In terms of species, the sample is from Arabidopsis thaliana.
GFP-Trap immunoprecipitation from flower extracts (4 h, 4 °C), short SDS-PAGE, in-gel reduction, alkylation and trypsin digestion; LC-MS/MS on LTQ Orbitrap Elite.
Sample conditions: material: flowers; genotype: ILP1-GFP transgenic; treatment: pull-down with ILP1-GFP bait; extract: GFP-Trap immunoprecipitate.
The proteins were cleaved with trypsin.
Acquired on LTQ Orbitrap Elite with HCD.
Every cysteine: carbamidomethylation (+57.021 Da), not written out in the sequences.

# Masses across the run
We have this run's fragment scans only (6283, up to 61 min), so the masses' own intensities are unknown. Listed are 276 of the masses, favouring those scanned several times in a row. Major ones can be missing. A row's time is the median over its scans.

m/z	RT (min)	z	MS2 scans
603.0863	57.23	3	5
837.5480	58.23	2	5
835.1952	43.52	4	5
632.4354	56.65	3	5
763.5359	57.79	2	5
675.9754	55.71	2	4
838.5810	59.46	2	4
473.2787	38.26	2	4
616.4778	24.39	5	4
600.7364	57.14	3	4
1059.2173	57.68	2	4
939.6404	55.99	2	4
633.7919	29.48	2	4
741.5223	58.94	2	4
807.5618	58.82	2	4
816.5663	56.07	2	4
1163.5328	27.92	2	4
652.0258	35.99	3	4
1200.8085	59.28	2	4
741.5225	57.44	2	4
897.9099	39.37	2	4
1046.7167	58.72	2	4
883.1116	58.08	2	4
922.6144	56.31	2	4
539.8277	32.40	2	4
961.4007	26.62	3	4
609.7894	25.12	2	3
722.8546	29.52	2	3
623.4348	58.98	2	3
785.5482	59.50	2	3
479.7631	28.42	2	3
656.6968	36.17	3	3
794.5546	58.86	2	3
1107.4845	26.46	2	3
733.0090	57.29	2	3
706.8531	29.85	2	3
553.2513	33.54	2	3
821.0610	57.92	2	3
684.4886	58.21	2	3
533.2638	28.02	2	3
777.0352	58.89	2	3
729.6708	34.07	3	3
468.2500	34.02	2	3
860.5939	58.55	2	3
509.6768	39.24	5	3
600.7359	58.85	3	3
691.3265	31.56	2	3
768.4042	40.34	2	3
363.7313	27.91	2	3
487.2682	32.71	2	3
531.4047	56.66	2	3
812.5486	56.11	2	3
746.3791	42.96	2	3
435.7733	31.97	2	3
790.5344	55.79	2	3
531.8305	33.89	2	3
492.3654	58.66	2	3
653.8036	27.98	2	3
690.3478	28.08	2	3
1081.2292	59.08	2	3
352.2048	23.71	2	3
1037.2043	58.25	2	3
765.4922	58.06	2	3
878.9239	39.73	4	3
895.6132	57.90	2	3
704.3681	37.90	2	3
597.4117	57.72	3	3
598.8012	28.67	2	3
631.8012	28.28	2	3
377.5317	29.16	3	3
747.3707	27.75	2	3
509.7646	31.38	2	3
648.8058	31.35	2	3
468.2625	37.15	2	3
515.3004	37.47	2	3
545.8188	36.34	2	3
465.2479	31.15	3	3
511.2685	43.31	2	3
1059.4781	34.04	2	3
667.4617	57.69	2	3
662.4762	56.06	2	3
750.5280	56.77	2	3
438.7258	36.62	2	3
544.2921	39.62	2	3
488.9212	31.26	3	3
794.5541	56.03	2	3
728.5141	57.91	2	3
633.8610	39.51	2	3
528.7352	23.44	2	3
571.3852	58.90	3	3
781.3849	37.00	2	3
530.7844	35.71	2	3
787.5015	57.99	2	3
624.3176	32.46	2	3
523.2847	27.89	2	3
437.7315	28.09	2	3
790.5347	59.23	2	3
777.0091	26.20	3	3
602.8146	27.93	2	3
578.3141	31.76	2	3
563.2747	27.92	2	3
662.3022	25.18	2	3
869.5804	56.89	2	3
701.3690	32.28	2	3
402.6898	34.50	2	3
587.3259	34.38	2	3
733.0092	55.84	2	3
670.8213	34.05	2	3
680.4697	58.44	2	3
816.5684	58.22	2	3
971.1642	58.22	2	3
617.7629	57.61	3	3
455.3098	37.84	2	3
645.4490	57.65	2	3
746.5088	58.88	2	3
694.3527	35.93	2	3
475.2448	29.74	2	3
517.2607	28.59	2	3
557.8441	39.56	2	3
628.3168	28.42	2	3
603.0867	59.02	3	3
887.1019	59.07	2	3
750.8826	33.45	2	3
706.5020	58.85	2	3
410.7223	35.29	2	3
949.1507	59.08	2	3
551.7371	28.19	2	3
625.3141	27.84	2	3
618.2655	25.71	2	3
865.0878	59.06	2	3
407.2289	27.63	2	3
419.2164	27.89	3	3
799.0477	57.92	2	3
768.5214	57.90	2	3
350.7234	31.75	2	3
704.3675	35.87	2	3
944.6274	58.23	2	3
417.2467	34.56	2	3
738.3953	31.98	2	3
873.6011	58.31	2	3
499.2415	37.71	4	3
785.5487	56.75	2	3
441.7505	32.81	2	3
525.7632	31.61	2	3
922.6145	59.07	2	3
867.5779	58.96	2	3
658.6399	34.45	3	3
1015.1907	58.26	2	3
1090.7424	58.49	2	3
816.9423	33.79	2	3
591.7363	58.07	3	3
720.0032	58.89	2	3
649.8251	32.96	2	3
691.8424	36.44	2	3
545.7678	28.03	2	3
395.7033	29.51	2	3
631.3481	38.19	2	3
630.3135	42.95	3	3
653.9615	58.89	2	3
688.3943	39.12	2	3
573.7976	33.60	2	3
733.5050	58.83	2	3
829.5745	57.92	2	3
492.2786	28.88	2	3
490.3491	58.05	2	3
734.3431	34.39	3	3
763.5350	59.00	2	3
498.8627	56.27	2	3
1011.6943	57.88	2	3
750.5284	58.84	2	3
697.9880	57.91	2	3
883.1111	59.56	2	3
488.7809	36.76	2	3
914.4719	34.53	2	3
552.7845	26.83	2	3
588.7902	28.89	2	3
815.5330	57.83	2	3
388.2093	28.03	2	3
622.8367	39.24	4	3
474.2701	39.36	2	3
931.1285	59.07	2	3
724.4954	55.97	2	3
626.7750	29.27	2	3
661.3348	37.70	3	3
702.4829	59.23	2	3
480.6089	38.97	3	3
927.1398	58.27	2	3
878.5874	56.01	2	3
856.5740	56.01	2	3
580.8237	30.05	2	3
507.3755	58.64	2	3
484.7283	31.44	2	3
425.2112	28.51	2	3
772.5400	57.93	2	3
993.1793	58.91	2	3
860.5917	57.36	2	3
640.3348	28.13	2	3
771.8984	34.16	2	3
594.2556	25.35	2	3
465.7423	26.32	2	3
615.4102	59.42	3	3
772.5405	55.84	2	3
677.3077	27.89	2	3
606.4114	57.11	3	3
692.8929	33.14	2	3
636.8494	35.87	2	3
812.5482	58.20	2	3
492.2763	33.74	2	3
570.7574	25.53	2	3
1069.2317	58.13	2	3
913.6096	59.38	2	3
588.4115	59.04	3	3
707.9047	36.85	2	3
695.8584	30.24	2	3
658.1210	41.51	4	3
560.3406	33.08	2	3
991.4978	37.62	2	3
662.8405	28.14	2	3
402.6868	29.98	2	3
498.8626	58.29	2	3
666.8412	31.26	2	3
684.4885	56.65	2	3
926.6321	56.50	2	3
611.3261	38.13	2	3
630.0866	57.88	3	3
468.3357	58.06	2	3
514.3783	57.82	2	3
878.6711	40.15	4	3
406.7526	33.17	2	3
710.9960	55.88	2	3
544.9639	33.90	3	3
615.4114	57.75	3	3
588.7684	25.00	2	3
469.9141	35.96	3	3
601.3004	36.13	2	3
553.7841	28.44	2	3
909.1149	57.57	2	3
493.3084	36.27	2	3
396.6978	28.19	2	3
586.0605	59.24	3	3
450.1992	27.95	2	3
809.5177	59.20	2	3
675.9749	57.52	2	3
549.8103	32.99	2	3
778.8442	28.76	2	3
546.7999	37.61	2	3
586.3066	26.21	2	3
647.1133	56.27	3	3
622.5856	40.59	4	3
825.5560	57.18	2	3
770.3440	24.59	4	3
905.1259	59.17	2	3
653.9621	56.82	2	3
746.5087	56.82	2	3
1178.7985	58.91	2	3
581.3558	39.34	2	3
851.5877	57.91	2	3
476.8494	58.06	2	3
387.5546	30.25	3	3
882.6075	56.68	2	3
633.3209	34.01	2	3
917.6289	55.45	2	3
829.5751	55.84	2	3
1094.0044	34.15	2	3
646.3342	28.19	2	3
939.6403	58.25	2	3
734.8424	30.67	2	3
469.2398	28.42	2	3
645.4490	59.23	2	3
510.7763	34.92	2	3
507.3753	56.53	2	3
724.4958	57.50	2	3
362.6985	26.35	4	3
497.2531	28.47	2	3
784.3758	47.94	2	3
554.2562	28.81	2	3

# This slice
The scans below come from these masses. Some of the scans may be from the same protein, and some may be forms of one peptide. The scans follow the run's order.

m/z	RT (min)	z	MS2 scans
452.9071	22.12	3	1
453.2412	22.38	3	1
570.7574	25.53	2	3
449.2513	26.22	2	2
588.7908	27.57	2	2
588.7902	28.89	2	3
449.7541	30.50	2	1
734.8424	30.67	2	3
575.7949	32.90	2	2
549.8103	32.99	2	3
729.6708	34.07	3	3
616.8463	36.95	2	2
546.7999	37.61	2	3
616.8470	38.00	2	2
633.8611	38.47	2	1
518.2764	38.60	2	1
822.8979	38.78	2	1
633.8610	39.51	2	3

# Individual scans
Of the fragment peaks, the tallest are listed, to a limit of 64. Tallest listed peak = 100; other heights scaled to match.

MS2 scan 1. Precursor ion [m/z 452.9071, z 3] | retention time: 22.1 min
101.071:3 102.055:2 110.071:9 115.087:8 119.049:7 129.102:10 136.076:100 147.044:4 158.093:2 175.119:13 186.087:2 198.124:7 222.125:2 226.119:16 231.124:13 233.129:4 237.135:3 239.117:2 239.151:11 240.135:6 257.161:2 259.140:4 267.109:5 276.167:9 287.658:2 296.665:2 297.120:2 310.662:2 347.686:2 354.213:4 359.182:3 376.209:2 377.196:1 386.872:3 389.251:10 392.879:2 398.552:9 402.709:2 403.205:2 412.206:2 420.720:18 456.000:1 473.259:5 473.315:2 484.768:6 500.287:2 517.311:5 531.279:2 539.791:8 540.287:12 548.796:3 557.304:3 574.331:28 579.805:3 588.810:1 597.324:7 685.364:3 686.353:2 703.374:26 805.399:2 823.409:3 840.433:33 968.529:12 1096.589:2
Fragment assignments: 136.076 = Y immonium, 840.433 = y7, 574.331 = y5, 703.374 = y6, 420.720 = y7^2+, 226.119 = internal PQ, 175.119 = y1, 968.529 = y8, 540.287 = y9-NH3^2+, 389.251 = y3, 398.552 = y10^3+, 110.071 = H immonium, 276.167 = y2, 539.791 = y9-H2O^2+, 597.324 = y10^2+, 198.124 = internal PQ-CO, 484.768 = y8^2+, 517.311 = y4, 267.109 = internal HE, 354.213 = internal PQK, 233.129 = a2, 259.140 = b4^2+, 101.071 = Q immonium, 823.409 = y7-NH3, 548.796 = y9^2+, 557.304 = y5-NH3, 685.364 = y6-H2O, 186.087 = internal GQ, 102.055 = E immonium, 686.353 = y6-NH3, 257.161 = internal QK, 158.093 = y1-NH3, 500.287 = y4-NH3, 1096.589 = y9, 412.206 = y7-NH3^2+, 588.810 = y10-NH3^2+
Best candidate: YPQKHEGQLTR [90%]

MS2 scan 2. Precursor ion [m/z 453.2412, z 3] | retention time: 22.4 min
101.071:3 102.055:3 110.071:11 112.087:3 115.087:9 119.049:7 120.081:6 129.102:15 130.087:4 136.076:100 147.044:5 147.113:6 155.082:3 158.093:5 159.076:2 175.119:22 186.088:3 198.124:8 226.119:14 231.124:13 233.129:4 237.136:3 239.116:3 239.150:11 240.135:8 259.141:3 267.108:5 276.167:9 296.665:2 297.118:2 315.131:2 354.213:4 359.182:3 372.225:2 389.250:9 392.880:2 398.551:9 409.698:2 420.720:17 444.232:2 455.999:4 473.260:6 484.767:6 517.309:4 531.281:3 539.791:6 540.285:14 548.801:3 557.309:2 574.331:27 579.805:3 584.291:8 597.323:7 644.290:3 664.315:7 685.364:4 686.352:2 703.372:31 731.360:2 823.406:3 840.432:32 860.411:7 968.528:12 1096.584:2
Fragment assignments: 136.076 = Y immonium, 840.432 = y7, 703.372 = y6, 574.331 = y5, 175.119 = y1, 420.720 = y7^2+, 226.119 = internal PQ, 540.285 = y9-NH3^2+, 968.528 = y8, 110.071 = H immonium, 398.551 = y10^3+, 276.167 = y2, 389.250 = y3, 198.124 = internal PQ-CO, 597.323 = y10^2+, 539.791 = y9-H2O^2+, 484.767 = y8^2+, 158.093 = y1-NH3, 267.108 = internal HE, 517.309 = y4, 233.129 = a2, 354.213 = internal PQK, 685.364 = y6-H2O, 186.088 = internal GQ, 112.087 = R-NH3 immonium, 102.055 = E immonium, 259.141 = b4^2+, 101.071 = Q immonium, 548.801 = y9^2+, 823.406 = y7-NH3, 239.116 = internal HE-CO, 686.352 = y6-NH3, 557.309 = y5-NH3, 372.225 = y3-NH3, 315.131 = internal EGQ, 297.118 = internal EGQ-H2O, 1096.584 = y9
Best candidate: YPQKHEGQLTR via the M+1 peak [99%]

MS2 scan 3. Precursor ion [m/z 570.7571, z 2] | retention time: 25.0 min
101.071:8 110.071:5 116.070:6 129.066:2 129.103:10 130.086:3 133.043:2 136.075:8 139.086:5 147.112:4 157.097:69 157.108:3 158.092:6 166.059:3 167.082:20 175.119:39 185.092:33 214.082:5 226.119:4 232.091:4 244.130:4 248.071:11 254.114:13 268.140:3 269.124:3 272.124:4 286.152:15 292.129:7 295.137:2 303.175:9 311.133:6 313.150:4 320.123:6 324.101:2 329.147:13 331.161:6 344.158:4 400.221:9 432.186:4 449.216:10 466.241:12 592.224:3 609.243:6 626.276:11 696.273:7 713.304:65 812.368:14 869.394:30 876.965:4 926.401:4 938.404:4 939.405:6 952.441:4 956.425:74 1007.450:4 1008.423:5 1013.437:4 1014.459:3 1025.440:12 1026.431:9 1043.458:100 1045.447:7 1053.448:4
Fragment assignments: 1043.458 = y9, 956.425 = y8, 157.097 = a2, 713.304 = y5, 175.119 = y1, 185.092 = b2, 869.394 = y7, 167.082 = b2-H2O, 286.152 = y2-NH3, 812.368 = y6, 254.114 = b3-H2O, 329.147 = b4, 1025.440 = y9-H2O, 466.241 = y3, 248.071 = internal SC, 626.276 = y4, 449.216 = y3-NH3, 303.175 = y2, 1026.431 = y9-NH3, 101.071 = Q immonium, 136.075 = Y immonium, 292.129 = internal YQ, 696.273 = y5-NH3, 158.092 = y1-NH3, 331.161 = internal SSGV, 609.243 = y4-NH3, 311.133 = b4-H2O, 939.405 = y8-NH3, 214.082 = internal SSG-H2O, 244.130 = a3, 272.124 = b3, 232.091 = internal SSG, 157.108 = y1-H2O, 324.101 = internal CY, 133.043 = C(cam) immonium
Best candidate: PSSGVSCYQR [99%]

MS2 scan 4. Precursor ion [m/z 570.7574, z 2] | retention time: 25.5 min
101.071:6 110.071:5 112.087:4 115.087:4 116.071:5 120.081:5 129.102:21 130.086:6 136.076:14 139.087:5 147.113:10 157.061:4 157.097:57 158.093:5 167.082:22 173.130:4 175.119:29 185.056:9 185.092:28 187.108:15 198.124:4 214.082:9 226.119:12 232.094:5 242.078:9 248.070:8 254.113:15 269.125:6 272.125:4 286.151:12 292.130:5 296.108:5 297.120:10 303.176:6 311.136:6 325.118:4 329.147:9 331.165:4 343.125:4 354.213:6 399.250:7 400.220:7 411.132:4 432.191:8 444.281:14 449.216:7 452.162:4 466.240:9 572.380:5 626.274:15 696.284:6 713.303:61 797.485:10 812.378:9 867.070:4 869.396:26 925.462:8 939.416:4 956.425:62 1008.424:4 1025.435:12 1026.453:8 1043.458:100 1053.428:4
Same precursor as scan 3. Recurring here: scan 3's y2, y3, y4, y5, y6, y7, y8 and y9.
Fragment assignments: 1043.458 = y9, 956.425 = y8, 713.303 = y5, 157.097 = a2, 175.119 = y1, 185.092 = b2, 869.396 = y7, 167.082 = b2-H2O, 187.108 = internal VS, 254.113 = b3-H2O, 626.274 = y4, 136.076 = Y immonium, 286.151 = y2-NH3, 1025.435 = y9-H2O, 466.240 = y3, 214.082 = internal SSG-H2O, 812.378 = y6, 329.147 = b4, 248.070 = internal SC, 449.216 = y3-NH3, 311.136 = b4-H2O, 696.284 = y5-NH3, 101.071 = Q immonium, 303.176 = y2, 292.130 = internal YQ, 158.093 = y1-NH3, 232.094 = internal SSG, 272.125 = b3, 452.162 = internal CYQ, 112.087 = R-NH3 immonium, 411.132 = internal SCY
Best candidate: PSSGVSCYQR [99%]

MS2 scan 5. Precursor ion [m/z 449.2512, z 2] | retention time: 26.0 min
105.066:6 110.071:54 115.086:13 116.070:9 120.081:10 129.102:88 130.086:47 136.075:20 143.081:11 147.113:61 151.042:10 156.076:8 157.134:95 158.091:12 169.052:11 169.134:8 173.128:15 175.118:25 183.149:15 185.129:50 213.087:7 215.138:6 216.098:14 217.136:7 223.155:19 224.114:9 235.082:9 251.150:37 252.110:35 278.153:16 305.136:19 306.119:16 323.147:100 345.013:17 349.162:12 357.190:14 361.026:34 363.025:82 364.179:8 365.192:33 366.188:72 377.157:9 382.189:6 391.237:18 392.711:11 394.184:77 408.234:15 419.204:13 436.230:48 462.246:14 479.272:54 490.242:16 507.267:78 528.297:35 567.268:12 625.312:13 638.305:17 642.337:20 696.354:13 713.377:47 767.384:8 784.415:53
Fragment assignments: 323.147 = internal ANH, 157.134 = a2, 129.102 = y1-H2O, 507.267 = b5, 394.184 = internal AANH, 147.113 = y1, 479.272 = a5, 110.071 = H immonium, 784.415 = y7, 185.129 = b2, 436.230 = internal ANHL, 130.086 = y1-NH3, 713.377 = y6, 528.297 = y4, 365.192 = internal NHL, 642.337 = y5, 391.237 = y3, 278.153 = y2, 490.242 = b5-NH3, 357.190 = y6^2+, 625.312 = y5-NH3, 696.354 = y6-NH3, 392.711 = y7^2+, 767.384 = y7-NH3, 382.189 = internal HLM
Best candidate: IAANHLMK [99%]

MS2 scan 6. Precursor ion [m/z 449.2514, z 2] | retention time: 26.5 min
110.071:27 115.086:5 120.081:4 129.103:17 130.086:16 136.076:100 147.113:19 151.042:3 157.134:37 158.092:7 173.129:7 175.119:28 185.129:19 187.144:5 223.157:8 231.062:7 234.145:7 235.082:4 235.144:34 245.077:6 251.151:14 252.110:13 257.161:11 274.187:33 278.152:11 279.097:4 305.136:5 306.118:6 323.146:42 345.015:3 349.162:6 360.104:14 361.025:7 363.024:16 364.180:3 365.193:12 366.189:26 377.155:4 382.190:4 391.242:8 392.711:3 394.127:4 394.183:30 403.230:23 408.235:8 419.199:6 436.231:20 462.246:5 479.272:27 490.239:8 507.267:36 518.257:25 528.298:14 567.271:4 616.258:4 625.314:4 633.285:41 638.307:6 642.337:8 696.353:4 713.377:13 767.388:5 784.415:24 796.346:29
The same precursor as scan 5. Recurring here: scan 5's y1, y2, y3, y4, y5, y6, y7 and y7^2+.
Fragment assignments: 323.146 = internal ANH, 157.134 = a2, 507.267 = b5, 394.183 = internal AANH, 110.071 = H immonium, 479.272 = a5, 784.415 = y7, 436.231 = internal ANHL, 147.113 = y1, 185.129 = b2, 129.103 = y1-H2O, 130.086 = y1-NH3, 528.298 = y4, 713.377 = y6, 365.193 = internal NHL, 278.152 = y2, 391.242 = y3, 490.239 = b5-NH3, 642.337 = y5, 767.388 = y7-NH3, 696.353 = y6-NH3, 382.190 = internal HLM, 625.314 = y5-NH3, 392.711 = y7^2+
Best candidate: IAANHLMK [99%]

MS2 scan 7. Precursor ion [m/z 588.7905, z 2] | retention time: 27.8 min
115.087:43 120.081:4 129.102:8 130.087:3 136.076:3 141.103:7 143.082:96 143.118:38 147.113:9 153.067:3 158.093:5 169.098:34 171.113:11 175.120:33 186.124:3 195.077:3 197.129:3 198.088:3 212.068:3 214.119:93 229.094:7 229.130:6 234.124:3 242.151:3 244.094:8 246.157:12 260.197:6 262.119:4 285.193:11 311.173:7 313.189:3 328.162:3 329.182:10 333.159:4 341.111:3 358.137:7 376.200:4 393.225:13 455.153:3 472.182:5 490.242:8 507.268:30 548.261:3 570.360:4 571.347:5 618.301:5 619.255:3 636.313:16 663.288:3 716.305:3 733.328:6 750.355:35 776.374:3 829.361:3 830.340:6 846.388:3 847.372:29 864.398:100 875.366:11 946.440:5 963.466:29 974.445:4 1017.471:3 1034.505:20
Fragment assignments: 864.398 = y7, 143.082 = b2, 214.119 = b3, 115.087 = a2, 143.118 = internal AV-CO, 750.355 = y6, 175.120 = y1, 507.268 = y4, 963.466 = y8, 847.372 = y7-NH3, 1034.505 = y9, 636.313 = y5, 393.225 = y3, 246.157 = y2, 285.193 = a4, 171.113 = internal AV, 490.242 = y4-NH3, 244.094 = internal NE, 358.137 = internal NNE, 229.094 = internal NN, 229.130 = y2-NH3, 733.328 = y6-NH3, 158.093 = y1-NH3, 946.440 = y8-NH3, 472.182 = internal NNEN, 618.301 = y5-H2O, 376.200 = y3-NH3, 120.081 = F immonium, 333.159 = internal NFA, 262.119 = internal NF, 313.189 = b4, 242.151 = internal AAV, 234.124 = internal NF-CO, 1017.471 = y9-NH3, 328.162 = internal VNN, 186.124 = a3, 846.388 = y7-H2O
Best candidate: AAAVNNENFAR [99%]

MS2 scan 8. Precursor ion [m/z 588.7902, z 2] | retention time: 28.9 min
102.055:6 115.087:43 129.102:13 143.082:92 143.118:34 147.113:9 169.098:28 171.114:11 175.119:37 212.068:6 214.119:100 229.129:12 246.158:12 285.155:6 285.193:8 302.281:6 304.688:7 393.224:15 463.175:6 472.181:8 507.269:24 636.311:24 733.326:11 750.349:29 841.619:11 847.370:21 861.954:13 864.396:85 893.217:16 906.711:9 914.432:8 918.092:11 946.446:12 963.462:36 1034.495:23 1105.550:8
Same precursor as scan 7. Recurring here: scan 7's y2, y3, y4, y5, y6, y7, y8 and y9.
Fragment assignments: 214.119 = b3, 143.082 = b2, 864.396 = y7, 115.087 = a2, 175.119 = y1, 963.462 = y8, 143.118 = internal AV-CO, 750.349 = y6, 507.269 = y4, 636.311 = y5, 1034.495 = y9, 847.370 = y7-NH3, 393.224 = y3, 246.158 = y2, 229.129 = y2-NH3, 946.446 = y8-NH3, 171.114 = internal AV, 733.326 = y6-NH3, 472.181 = internal NNEN, 1105.550 = y10, 285.155 = internal AVN, 102.055 = E immonium
Best candidate: AAAVNNENFAR [99%]

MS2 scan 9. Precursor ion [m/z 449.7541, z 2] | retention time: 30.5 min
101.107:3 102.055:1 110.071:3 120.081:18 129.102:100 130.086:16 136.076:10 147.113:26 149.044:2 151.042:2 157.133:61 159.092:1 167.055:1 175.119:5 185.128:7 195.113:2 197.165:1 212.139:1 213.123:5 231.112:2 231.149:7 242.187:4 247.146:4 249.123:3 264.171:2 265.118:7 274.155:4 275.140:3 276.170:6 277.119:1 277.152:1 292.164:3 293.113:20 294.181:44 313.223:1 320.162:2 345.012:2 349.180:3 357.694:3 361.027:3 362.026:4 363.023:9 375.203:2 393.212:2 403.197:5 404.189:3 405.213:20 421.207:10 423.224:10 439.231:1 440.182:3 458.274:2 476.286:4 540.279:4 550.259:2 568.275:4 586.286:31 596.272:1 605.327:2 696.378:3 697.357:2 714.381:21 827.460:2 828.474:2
Fragment assignments: 129.102 = y1-H2O, 157.133 = a2, 294.181 = y2, 586.286 = y4, 147.113 = y1, 714.381 = y5, 405.213 = y3-H2O, 293.113 = internal YE, 120.081 = F immonium, 130.086 = y1-NH3, 423.224 = y3, 136.076 = Y immonium, 421.207 = internal KYE, 265.118 = internal YE-CO, 185.128 = b2, 276.170 = y2-H2O, 403.197 = internal KYE-H2O, 242.187 = internal LK, 568.275 = y4-H2O, 476.286 = b4, 349.180 = y5-NH3^2+, 101.107 = K immonium, 440.182 = internal YEF, 292.164 = internal KY, 249.123 = internal EF-CO, 357.694 = y5^2+, 458.274 = b4-H2O, 605.327 = b5, 697.357 = y5-NH3, 827.460 = y6, 264.171 = internal KY-CO, 277.119 = internal EF, 102.055 = E immonium, 277.152 = y2-NH3, 313.223 = b3
Best candidate: ALKYEFK [95%]

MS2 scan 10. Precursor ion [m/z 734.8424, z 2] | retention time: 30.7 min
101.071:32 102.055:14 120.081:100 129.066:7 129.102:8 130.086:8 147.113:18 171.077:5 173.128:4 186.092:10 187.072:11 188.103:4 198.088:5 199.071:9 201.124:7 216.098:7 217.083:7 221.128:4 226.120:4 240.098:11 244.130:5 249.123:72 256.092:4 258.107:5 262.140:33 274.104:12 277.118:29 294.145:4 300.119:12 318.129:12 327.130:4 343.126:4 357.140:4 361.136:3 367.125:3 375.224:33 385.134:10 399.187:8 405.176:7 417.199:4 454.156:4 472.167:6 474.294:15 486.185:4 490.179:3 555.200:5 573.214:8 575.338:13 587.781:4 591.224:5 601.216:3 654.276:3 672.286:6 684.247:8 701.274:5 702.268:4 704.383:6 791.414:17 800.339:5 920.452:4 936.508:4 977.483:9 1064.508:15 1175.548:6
Fragment assignments: 120.081 = F immonium, 249.123 = a2, 375.224 = y3, 262.140 = y2, 101.071 = Q immonium, 277.118 = b2, 147.113 = y1, 791.414 = y7, 474.294 = y4, 1064.508 = y10, 102.055 = E immonium, 575.338 = y5, 274.104 = internal SGE, 300.119 = internal SET-H2O, 318.129 = internal SET, 187.072 = internal GE, 240.098 = internal EQ-H2O, 199.071 = internal ES-H2O, 977.483 = y9, 129.102 = y1-H2O, 130.086 = y1-NH3, 201.124 = internal TV, 405.176 = b3, 217.083 = internal ES, 216.098 = internal QS, 1175.548 = y11-NH3, 704.383 = y6, 258.107 = internal EQ, 198.088 = internal QS-H2O, 244.130 = y2-H2O, 256.092 = internal SGE-H2O, 587.781 = y11-H2O^2+, 417.199 = internal SETV, 188.103 = internal QS-CO, 920.452 = y8, 173.128 = internal TV-CO, 361.136 = internal SGES
Best candidate: FEQSGESETVLDK [99%]

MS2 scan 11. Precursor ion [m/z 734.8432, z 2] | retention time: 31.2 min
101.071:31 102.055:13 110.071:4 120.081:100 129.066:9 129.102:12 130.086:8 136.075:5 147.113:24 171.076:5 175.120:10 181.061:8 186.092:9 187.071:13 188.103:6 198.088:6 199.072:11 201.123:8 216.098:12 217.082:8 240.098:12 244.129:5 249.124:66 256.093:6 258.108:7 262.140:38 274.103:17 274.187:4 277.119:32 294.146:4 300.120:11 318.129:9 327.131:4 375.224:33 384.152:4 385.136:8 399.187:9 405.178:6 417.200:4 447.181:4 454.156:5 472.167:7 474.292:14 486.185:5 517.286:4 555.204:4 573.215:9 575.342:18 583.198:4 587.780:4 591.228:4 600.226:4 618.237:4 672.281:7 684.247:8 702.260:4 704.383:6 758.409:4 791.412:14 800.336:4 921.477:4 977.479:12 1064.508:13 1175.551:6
The same precursor as scan 10. Shared peaks include scan 10's y2, y3, y4, y5, y6, y7, y9 and y10.
Fragment assignments: 120.081 = F immonium, 249.124 = a2, 262.140 = y2, 375.224 = y3, 277.119 = b2, 101.071 = Q immonium, 147.113 = y1, 575.342 = y5, 274.103 = internal SGE, 791.412 = y7, 474.292 = y4, 1064.508 = y10, 187.071 = internal GE, 102.055 = E immonium, 129.102 = y1-H2O, 240.098 = internal EQ-H2O, 977.479 = y9, 216.098 = internal QS, 199.072 = internal ES-H2O, 300.120 = internal SET-H2O, 318.129 = internal SET, 130.086 = y1-NH3, 217.082 = internal ES, 201.123 = internal TV, 258.108 = internal EQ, 256.093 = internal SGE-H2O, 188.103 = internal QS-CO, 198.088 = internal QS-H2O, 1175.551 = y11-NH3, 405.178 = b3, 704.383 = y6, 244.129 = y2-H2O, 587.780 = y11-H2O^2+, 417.200 = internal SETV
Best candidate: FEQSGESETVLDK [99%]

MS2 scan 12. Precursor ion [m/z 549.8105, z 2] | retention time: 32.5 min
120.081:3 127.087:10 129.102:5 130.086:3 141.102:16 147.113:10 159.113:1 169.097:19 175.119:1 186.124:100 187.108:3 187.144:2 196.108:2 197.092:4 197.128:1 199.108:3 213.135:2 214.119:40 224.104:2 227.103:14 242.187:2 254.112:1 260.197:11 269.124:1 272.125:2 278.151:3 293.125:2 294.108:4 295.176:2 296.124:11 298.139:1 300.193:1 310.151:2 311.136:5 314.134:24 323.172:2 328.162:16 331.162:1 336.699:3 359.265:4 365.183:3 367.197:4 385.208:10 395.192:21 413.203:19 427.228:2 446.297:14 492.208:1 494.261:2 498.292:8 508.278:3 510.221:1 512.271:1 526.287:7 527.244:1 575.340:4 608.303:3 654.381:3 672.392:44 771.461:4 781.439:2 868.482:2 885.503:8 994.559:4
Fragment assignments: 186.124 = a2, 672.392 = y6, 214.119 = b2, 314.134 = internal PES, 169.097 = internal SV-H2O, 413.203 = internal VPES, 328.162 = b3, 227.103 = internal PE, 446.297 = y4, 296.124 = internal PES-H2O, 260.197 = y2, 147.113 = y1, 885.503 = y8, 526.287 = internal PESVL, 129.102 = y1-H2O, 311.136 = b3-NH3, 197.092 = b2-NH3, 359.265 = y3, 771.461 = y7, 575.340 = y5, 199.108 = internal PE-CO, 130.086 = y1-NH3, 187.108 = internal SV, 654.381 = y6-H2O, 336.699 = y6^2+, 868.482 = y8-NH3, 242.187 = y2-H2O, 427.228 = b4, 310.151 = b3-H2O, 196.108 = b2-H2O, 300.193 = internal SVL, 197.128 = internal VP, 159.113 = internal SV-CO
Best candidate: NVNVPESVLK [99%]

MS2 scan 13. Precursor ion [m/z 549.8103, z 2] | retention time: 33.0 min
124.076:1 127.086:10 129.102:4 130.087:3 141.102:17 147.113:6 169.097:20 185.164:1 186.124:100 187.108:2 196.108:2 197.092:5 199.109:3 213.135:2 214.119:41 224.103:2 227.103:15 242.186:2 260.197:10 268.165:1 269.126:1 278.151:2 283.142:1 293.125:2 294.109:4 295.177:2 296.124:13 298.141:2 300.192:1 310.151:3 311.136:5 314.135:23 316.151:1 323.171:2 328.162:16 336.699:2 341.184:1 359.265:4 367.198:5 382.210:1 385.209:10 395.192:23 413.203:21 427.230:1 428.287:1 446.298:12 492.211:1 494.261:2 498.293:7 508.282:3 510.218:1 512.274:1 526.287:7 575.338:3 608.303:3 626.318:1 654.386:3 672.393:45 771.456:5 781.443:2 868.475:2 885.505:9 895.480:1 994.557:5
The same precursor as scan 12. The peaks in common include scan 12's y2, y3, y4, y5, y6, y6^2+, y7 and y8.
Fragment assignments: 186.124 = a2, 672.393 = y6, 214.119 = b2, 314.135 = internal PES, 413.203 = internal VPES, 169.097 = internal SV-H2O, 328.162 = b3, 227.103 = internal PE, 296.124 = internal PES-H2O, 446.298 = y4, 260.197 = y2, 885.505 = y8, 526.287 = internal PESVL, 147.113 = y1, 311.136 = b3-NH3, 197.092 = b2-NH3, 771.456 = y7, 129.102 = y1-H2O, 359.265 = y3, 575.338 = y5, 199.109 = internal PE-CO, 654.386 = y6-H2O, 310.151 = b3-H2O, 130.087 = y1-NH3, 336.699 = y6^2+, 298.141 = internal ESV-H2O, 196.108 = b2-H2O, 242.186 = y2-H2O, 187.108 = internal SV, 868.475 = y8-NH3, 427.230 = b4, 316.151 = internal ESV, 300.192 = internal SVL, 428.287 = y4-H2O
Best candidate: NVNVPESVLK [99%]

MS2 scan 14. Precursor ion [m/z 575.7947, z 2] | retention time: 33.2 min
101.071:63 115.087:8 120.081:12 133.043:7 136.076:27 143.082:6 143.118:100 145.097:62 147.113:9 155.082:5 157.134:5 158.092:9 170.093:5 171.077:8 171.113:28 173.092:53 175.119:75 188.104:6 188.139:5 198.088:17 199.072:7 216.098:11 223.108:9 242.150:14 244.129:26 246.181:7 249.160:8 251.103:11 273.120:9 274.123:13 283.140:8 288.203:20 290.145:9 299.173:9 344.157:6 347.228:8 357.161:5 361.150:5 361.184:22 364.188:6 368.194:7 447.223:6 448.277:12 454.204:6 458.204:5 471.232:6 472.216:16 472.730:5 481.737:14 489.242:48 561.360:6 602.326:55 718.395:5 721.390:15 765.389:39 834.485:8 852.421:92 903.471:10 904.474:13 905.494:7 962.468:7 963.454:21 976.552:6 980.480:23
Fragment assignments: 143.118 = a2, 852.421 = y7, 175.119 = y1, 101.071 = Q immonium, 602.326 = y5, 489.242 = y4, 765.389 = y6, 171.113 = b2, 136.076 = Y immonium, 980.480 = y8, 361.184 = y3, 963.454 = y8-NH3, 198.088 = internal QS-H2O, 472.216 = y4-NH3, 481.737 = y8-H2O^2+, 242.150 = internal LQ, 251.103 = internal SY, 216.098 = internal QS, 158.092 = y1-NH3, 273.120 = y2-NH3, 290.145 = y2, 223.108 = internal SY-CO, 299.173 = b3, 368.194 = b4-H2O, 962.468 = y8-H2O, 471.232 = y4-H2O, 344.157 = y3-NH3, 364.188 = internal SYI, 188.104 = internal QS-CO
Best candidate: GLQSYIQADR [99%]

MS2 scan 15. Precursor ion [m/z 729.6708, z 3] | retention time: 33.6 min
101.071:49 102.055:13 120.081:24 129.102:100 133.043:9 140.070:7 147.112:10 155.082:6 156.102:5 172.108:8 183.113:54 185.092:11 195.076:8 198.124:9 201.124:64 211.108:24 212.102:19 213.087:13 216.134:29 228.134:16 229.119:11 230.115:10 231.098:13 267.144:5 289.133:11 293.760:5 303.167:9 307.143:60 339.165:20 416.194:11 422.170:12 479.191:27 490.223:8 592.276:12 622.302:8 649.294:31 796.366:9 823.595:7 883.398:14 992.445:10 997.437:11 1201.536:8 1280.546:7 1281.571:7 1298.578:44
Fragment assignments: 129.102 = y1-H2O, 201.124 = a2, 307.143 = y2, 101.071 = Q immonium, 1298.578 = y12, 649.294 = y6, 216.134 = internal SK, 479.191 = y4, 120.081 = F immonium, 211.108 = b2-H2O, 339.165 = b3-H2O, 212.102 = internal QT-H2O, 228.134 = internal VQ, 883.398 = y8, 102.055 = a1, 231.098 = y4-H2O^2+, 422.170 = y3, 592.276 = y5, 289.133 = y2-H2O, 997.437 = y9, 416.194 = internal PGFN, 229.119 = b2, 147.112 = y1, 230.115 = internal QT, 303.167 = internal SSK, 198.124 = internal SK-H2O, 133.043 = C(cam) immonium, 796.366 = y7, 490.223 = y9-H2O^2+, 1201.536 = y11, 1281.571 = y12-NH3, 155.082 = internal PG
Best candidate: EVQTESSKPGFNSFGLGDCK [99%]

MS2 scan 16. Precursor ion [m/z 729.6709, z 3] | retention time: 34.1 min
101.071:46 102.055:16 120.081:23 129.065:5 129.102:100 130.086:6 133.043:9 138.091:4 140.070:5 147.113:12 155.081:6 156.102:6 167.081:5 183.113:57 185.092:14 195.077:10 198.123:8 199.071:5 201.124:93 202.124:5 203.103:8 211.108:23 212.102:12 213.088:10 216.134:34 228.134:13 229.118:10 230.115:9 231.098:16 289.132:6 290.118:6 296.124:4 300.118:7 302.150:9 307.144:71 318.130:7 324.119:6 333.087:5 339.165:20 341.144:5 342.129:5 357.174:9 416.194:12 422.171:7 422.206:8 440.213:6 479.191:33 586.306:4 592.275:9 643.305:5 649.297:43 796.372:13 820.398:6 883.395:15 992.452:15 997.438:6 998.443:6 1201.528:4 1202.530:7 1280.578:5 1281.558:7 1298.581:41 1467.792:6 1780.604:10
Same precursor as scan 15. The peaks in common include scan 15's y4, y5, y6, y7, y8, y9, y11 and y12.
Fragment assignments: 129.102 = y1-H2O, 201.124 = a2, 307.144 = y2, 101.071 = Q immonium, 649.297 = y6, 1298.581 = y12, 216.134 = internal SK, 479.191 = y4, 211.108 = b2-H2O, 120.081 = F immonium, 339.165 = b3-H2O, 231.098 = internal TE, 102.055 = a1, 883.395 = y8, 228.134 = internal VQ, 796.372 = y7, 212.102 = internal QT-H2O, 147.113 = y1, 416.194 = internal PGFN, 213.088 = internal TE-H2O, 229.118 = b2, 302.150 = internal PGF, 133.043 = C(cam) immonium, 357.174 = b3, 230.115 = internal QT, 592.275 = y5, 198.123 = internal SK-H2O, 203.103 = internal TE-CO, 422.171 = y3, 300.118 = internal TES-H2O, 1281.558 = y12-NH3, 318.130 = internal TES, 155.081 = internal PG, 998.443 = y9 13C, 289.132 = y2-H2O, 290.118 = y2-NH3, 440.213 = b4-H2O, 997.438 = y9, 130.086 = y1-NH3, 333.087 = internal GDC, 202.124 = a2 13C, 1280.578 = y12-H2O, 1201.528 = y11
Best candidate: EVQTESSKPGFNSFGLGDCK [99%]

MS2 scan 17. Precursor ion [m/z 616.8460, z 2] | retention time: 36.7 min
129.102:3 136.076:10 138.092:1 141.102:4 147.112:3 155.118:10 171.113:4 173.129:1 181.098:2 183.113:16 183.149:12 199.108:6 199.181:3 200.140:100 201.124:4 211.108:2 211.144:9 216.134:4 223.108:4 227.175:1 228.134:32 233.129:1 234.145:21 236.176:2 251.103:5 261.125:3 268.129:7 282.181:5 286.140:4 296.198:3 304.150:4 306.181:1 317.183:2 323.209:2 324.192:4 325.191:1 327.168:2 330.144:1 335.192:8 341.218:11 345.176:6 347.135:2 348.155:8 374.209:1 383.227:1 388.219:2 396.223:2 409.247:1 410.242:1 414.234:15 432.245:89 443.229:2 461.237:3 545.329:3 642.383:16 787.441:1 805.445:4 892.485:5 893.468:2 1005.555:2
Fragment assignments: 200.140 = a2, 432.245 = y4, 228.134 = b2, 234.145 = y2, 642.383 = y6, 183.113 = internal IS-H2O, 414.234 = y4-H2O, 183.149 = internal PI-CO, 341.218 = b3, 136.076 = Y immonium, 211.144 = internal PI, 348.155 = internal SYP, 335.192 = y3, 268.129 = internal PTS-H2O, 199.108 = internal PT, 251.103 = internal SY, 892.485 = y8, 805.445 = y7, 286.140 = internal PTS, 223.108 = internal SY-CO, 216.134 = y2-H2O, 201.124 = internal IS, 171.113 = internal PT-CO, 324.192 = b3-NH3, 147.112 = y1, 545.329 = y5, 261.125 = internal YP, 129.102 = y1-H2O, 461.237 = internal ISYP, 199.181 = internal LI-CO, 323.209 = b3-H2O, 317.183 = y3-H2O, 1005.555 = y9, 181.098 = internal PT-H2O, 211.108 = b2-NH3, 409.247 = internal PIPT, 410.242 = b4-H2O, 233.129 = internal YP-CO, 173.129 = internal IS-CO, 374.209 = internal YPI, 330.144 = internal SYP-H2O, 227.175 = internal LI, 787.441 = y7-H2O
Best candidate: NLISYPIPTSK [99%]

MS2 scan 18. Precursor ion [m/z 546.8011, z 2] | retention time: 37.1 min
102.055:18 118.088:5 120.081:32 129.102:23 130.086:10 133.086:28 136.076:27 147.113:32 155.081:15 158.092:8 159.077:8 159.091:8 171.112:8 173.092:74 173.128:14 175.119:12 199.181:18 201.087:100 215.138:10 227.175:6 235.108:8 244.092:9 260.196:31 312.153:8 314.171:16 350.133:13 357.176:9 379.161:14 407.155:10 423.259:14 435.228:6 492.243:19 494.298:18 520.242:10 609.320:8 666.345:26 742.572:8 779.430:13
Fragment assignments: 201.087 = b2, 173.092 = a2, 147.113 = y1, 260.196 = y2, 136.076 = Y immonium, 666.345 = y6, 129.102 = y1-H2O, 102.055 = E immonium, 199.181 = internal LL-CO, 494.298 = y4, 314.171 = b3, 423.259 = y3, 350.133 = internal DAY, 779.430 = y7, 130.086 = y1-NH3, 407.155 = internal GDAY, 244.092 = internal GDA, 357.176 = internal LGDA, 171.112 = internal LG, 235.108 = internal AY, 609.320 = y5, 227.175 = internal LL
Best candidate: AELLGDAYLK [99%]

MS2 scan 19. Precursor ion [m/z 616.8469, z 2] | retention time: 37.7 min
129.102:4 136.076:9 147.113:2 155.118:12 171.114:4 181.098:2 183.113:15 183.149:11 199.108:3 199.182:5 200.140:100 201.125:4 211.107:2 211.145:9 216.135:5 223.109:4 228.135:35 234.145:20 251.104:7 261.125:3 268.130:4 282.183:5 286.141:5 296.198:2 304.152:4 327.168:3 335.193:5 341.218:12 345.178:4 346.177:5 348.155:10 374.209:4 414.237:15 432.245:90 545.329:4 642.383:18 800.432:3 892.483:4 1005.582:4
Same precursor as scan 17. The peaks in common include that scan's b3, y1, y2, y3, y4, y5, y6 and y8.
Fragment assignments: 200.140 = a2, 432.245 = y4, 228.135 = b2, 234.145 = y2, 642.383 = y6, 183.113 = internal IS-H2O, 414.237 = y4-H2O, 341.218 = b3, 183.149 = internal PI-CO, 348.155 = internal SYP, 136.076 = Y immonium, 211.145 = internal PI, 251.104 = internal SY, 286.141 = internal PTS, 216.135 = y2-H2O, 335.193 = y3, 201.125 = internal IS, 129.102 = y1-H2O, 892.483 = y8, 223.109 = internal SY-CO, 171.114 = internal PT-CO, 545.329 = y5, 374.209 = internal YPI, 268.130 = internal PTS-H2O, 199.108 = internal PT, 261.125 = internal YP, 147.113 = y1, 181.098 = internal PT-H2O, 211.107 = b2-NH3
Best candidate: NLISYPIPTSK [99%]

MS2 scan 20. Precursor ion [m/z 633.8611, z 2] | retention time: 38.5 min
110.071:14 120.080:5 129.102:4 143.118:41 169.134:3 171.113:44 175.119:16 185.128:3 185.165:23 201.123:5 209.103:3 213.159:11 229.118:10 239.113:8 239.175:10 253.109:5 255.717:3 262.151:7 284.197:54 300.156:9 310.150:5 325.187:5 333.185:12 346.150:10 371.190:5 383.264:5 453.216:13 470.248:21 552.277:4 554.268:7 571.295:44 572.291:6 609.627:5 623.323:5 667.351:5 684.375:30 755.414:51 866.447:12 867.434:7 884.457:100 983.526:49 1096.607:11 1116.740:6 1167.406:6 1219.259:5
Fragment assignments: 884.457 = y8, 284.197 = b3, 755.414 = y7, 983.526 = y9, 171.113 = b2, 571.295 = y5, 143.118 = a2, 684.375 = y6, 185.165 = internal LV-CO, 470.248 = y4, 175.119 = y1, 110.071 = H immonium, 453.216 = y4-NH3, 866.447 = y8-H2O, 333.185 = y3, 1096.607 = y10, 213.159 = internal LV, 229.118 = internal VE, 300.156 = internal VEA, 239.113 = internal TH, 262.151 = y2, 867.434 = y8-NH3, 554.268 = y5-NH3, 667.351 = y6-NH3, 310.150 = internal THA, 201.123 = internal VE-CO, 383.264 = b4, 209.103 = internal HA, 185.128 = internal AI
Best candidate: GLLVEAITHASR [99%]

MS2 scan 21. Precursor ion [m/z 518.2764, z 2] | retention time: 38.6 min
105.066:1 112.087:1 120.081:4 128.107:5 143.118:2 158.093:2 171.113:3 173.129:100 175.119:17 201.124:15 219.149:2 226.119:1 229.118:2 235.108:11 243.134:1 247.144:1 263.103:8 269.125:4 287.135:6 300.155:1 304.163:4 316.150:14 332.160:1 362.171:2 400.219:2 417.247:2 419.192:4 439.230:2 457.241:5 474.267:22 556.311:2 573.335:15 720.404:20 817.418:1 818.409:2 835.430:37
Fragment assignments: 173.129 = a2, 835.430 = y7, 474.267 = y4, 720.404 = y6, 175.119 = y1, 201.124 = b2, 573.335 = y5, 316.150 = b3, 235.108 = internal DF-CO, 263.103 = internal DF, 287.135 = y2-NH3, 457.241 = y4-NH3, 120.081 = F immonium, 419.192 = internal DFVG, 304.163 = y2, 171.113 = internal GL, 229.118 = internal ID, 143.118 = internal GL-CO, 219.149 = internal FV-CO, 400.219 = y3-NH3, 818.409 = y7-NH3, 158.093 = y1-NH3, 362.171 = internal DFV, 417.247 = y3, 556.311 = y5-NH3, 300.155 = internal GLE, 243.134 = internal LE, 112.087 = R-NH3 immonium, 817.418 = y7-H2O, 247.144 = internal FV
Best candidate: SIDFVGLER [99%]

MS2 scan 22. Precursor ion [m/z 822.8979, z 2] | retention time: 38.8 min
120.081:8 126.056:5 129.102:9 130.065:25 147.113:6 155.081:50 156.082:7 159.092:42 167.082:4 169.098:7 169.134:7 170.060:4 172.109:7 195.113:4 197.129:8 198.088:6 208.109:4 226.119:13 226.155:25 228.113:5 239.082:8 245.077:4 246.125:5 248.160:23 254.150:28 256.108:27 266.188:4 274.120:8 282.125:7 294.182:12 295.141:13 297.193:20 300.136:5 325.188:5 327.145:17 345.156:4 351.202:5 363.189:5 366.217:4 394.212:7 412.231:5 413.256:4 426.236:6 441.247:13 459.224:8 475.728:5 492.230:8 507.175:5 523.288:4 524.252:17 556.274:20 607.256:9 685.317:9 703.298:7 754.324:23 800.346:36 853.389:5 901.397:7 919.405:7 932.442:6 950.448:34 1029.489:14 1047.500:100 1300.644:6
Fragment assignments: 1047.500 = y9, 155.081 = internal PG, 159.092 = W immonium, 950.448 = y8, 254.150 = internal PGV, 256.108 = b2-H2O, 754.324 = y6, 248.160 = y2, 556.274 = internal PPVFD, 327.145 = b3-H2O, 524.252 = y9^2+, 1029.489 = y9-H2O, 441.247 = internal PPVF, 226.119 = internal APG, 294.182 = internal VPP, 685.317 = internal PPVFDE, 607.256 = y5, 129.102 = y1-H2O, 492.230 = y4, 197.129 = internal VP, 274.120 = b2, 120.081 = F immonium, 459.224 = internal PVFD, 703.298 = internal PVFDED, 169.134 = internal VP-CO, 169.098 = internal AP, 1300.644 = y12, 932.442 = y8-H2O, 147.113 = y1, 853.389 = y7, 363.189 = y3, 507.175 = internal FDED, 325.188 = internal APGV, 246.125 = a2, 475.728 = y8^2+, 351.202 = internal PGVP, 245.077 = internal DE, 345.156 = b3, 195.113 = internal PP
Best candidate: WSAPGVPPVFDEDTK [99%]

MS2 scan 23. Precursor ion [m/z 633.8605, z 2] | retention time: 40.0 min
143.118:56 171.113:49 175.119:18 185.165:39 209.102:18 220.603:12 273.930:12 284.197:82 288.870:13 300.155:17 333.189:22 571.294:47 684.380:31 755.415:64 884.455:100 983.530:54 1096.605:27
Same precursor as scan 20, but 2 min later. Shared peaks include scan 20's y1, y3, y5, y6, y7, y8, y9 and y10.
Fragment assignments: 884.455 = y8, 284.197 = b3, 755.415 = y7, 143.118 = a2, 983.530 = y9, 171.113 = b2, 571.294 = y5, 684.380 = y6, 1096.605 = y10, 333.189 = y3, 209.102 = internal HA, 175.119 = y1, 300.155 = internal VEA
Best candidate: GLLVEAITHASR [99%]

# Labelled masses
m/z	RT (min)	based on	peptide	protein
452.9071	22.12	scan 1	YPQKHEGQLTR	DCL1
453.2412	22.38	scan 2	YPQKHEGQLTR via the M+1 peak	DCL1
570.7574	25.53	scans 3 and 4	PSSGVSCYQR	DCL1
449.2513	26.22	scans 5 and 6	IAANHLMK	DCL1
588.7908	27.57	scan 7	AAAVNNENFAR	DCL1
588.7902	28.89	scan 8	AAAVNNENFAR	DCL1
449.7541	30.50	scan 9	ALKYEFK	DCL1
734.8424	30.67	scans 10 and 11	FEQSGESETVLDK	DCL1
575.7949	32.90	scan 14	GLQSYIQADR	DCL1
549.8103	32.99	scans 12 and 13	NVNVPESVLK	DCL1
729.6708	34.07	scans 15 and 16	EVQTESSKPGFNSFGLGDCK	DCL1
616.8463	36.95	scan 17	NLISYPIPTSK	DCL1
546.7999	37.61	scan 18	AELLGDAYLK	DCL1
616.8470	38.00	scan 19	NLISYPIPTSK	DCL1
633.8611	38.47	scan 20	GLLVEAITHASR	DCL1
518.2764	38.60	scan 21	SIDFVGLER	DCL1
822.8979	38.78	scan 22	WSAPGVPPVFDEDTK	DCL1
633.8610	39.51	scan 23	GLLVEAITHASR	DCL1

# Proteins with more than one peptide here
- Scans 1, 2, 3, 4, 5, 6, 7, 8, 9, 10, 11, 12, 13, 14, 15, 16, 17, 18, 19, 20, 21, 22 and 23: 14 peptides of Endoribonuclease Dicer homolog 1 (DCL1, Q9SP32). These scans cover residues 1291-1303, 1348-1358, 1377-1386, 1397-1407, 1426-1435, 1441-1455, 1520-1527, 1546-1571, 1574-1595, 1629-1639 and 1667-1686 of its 1909 residues.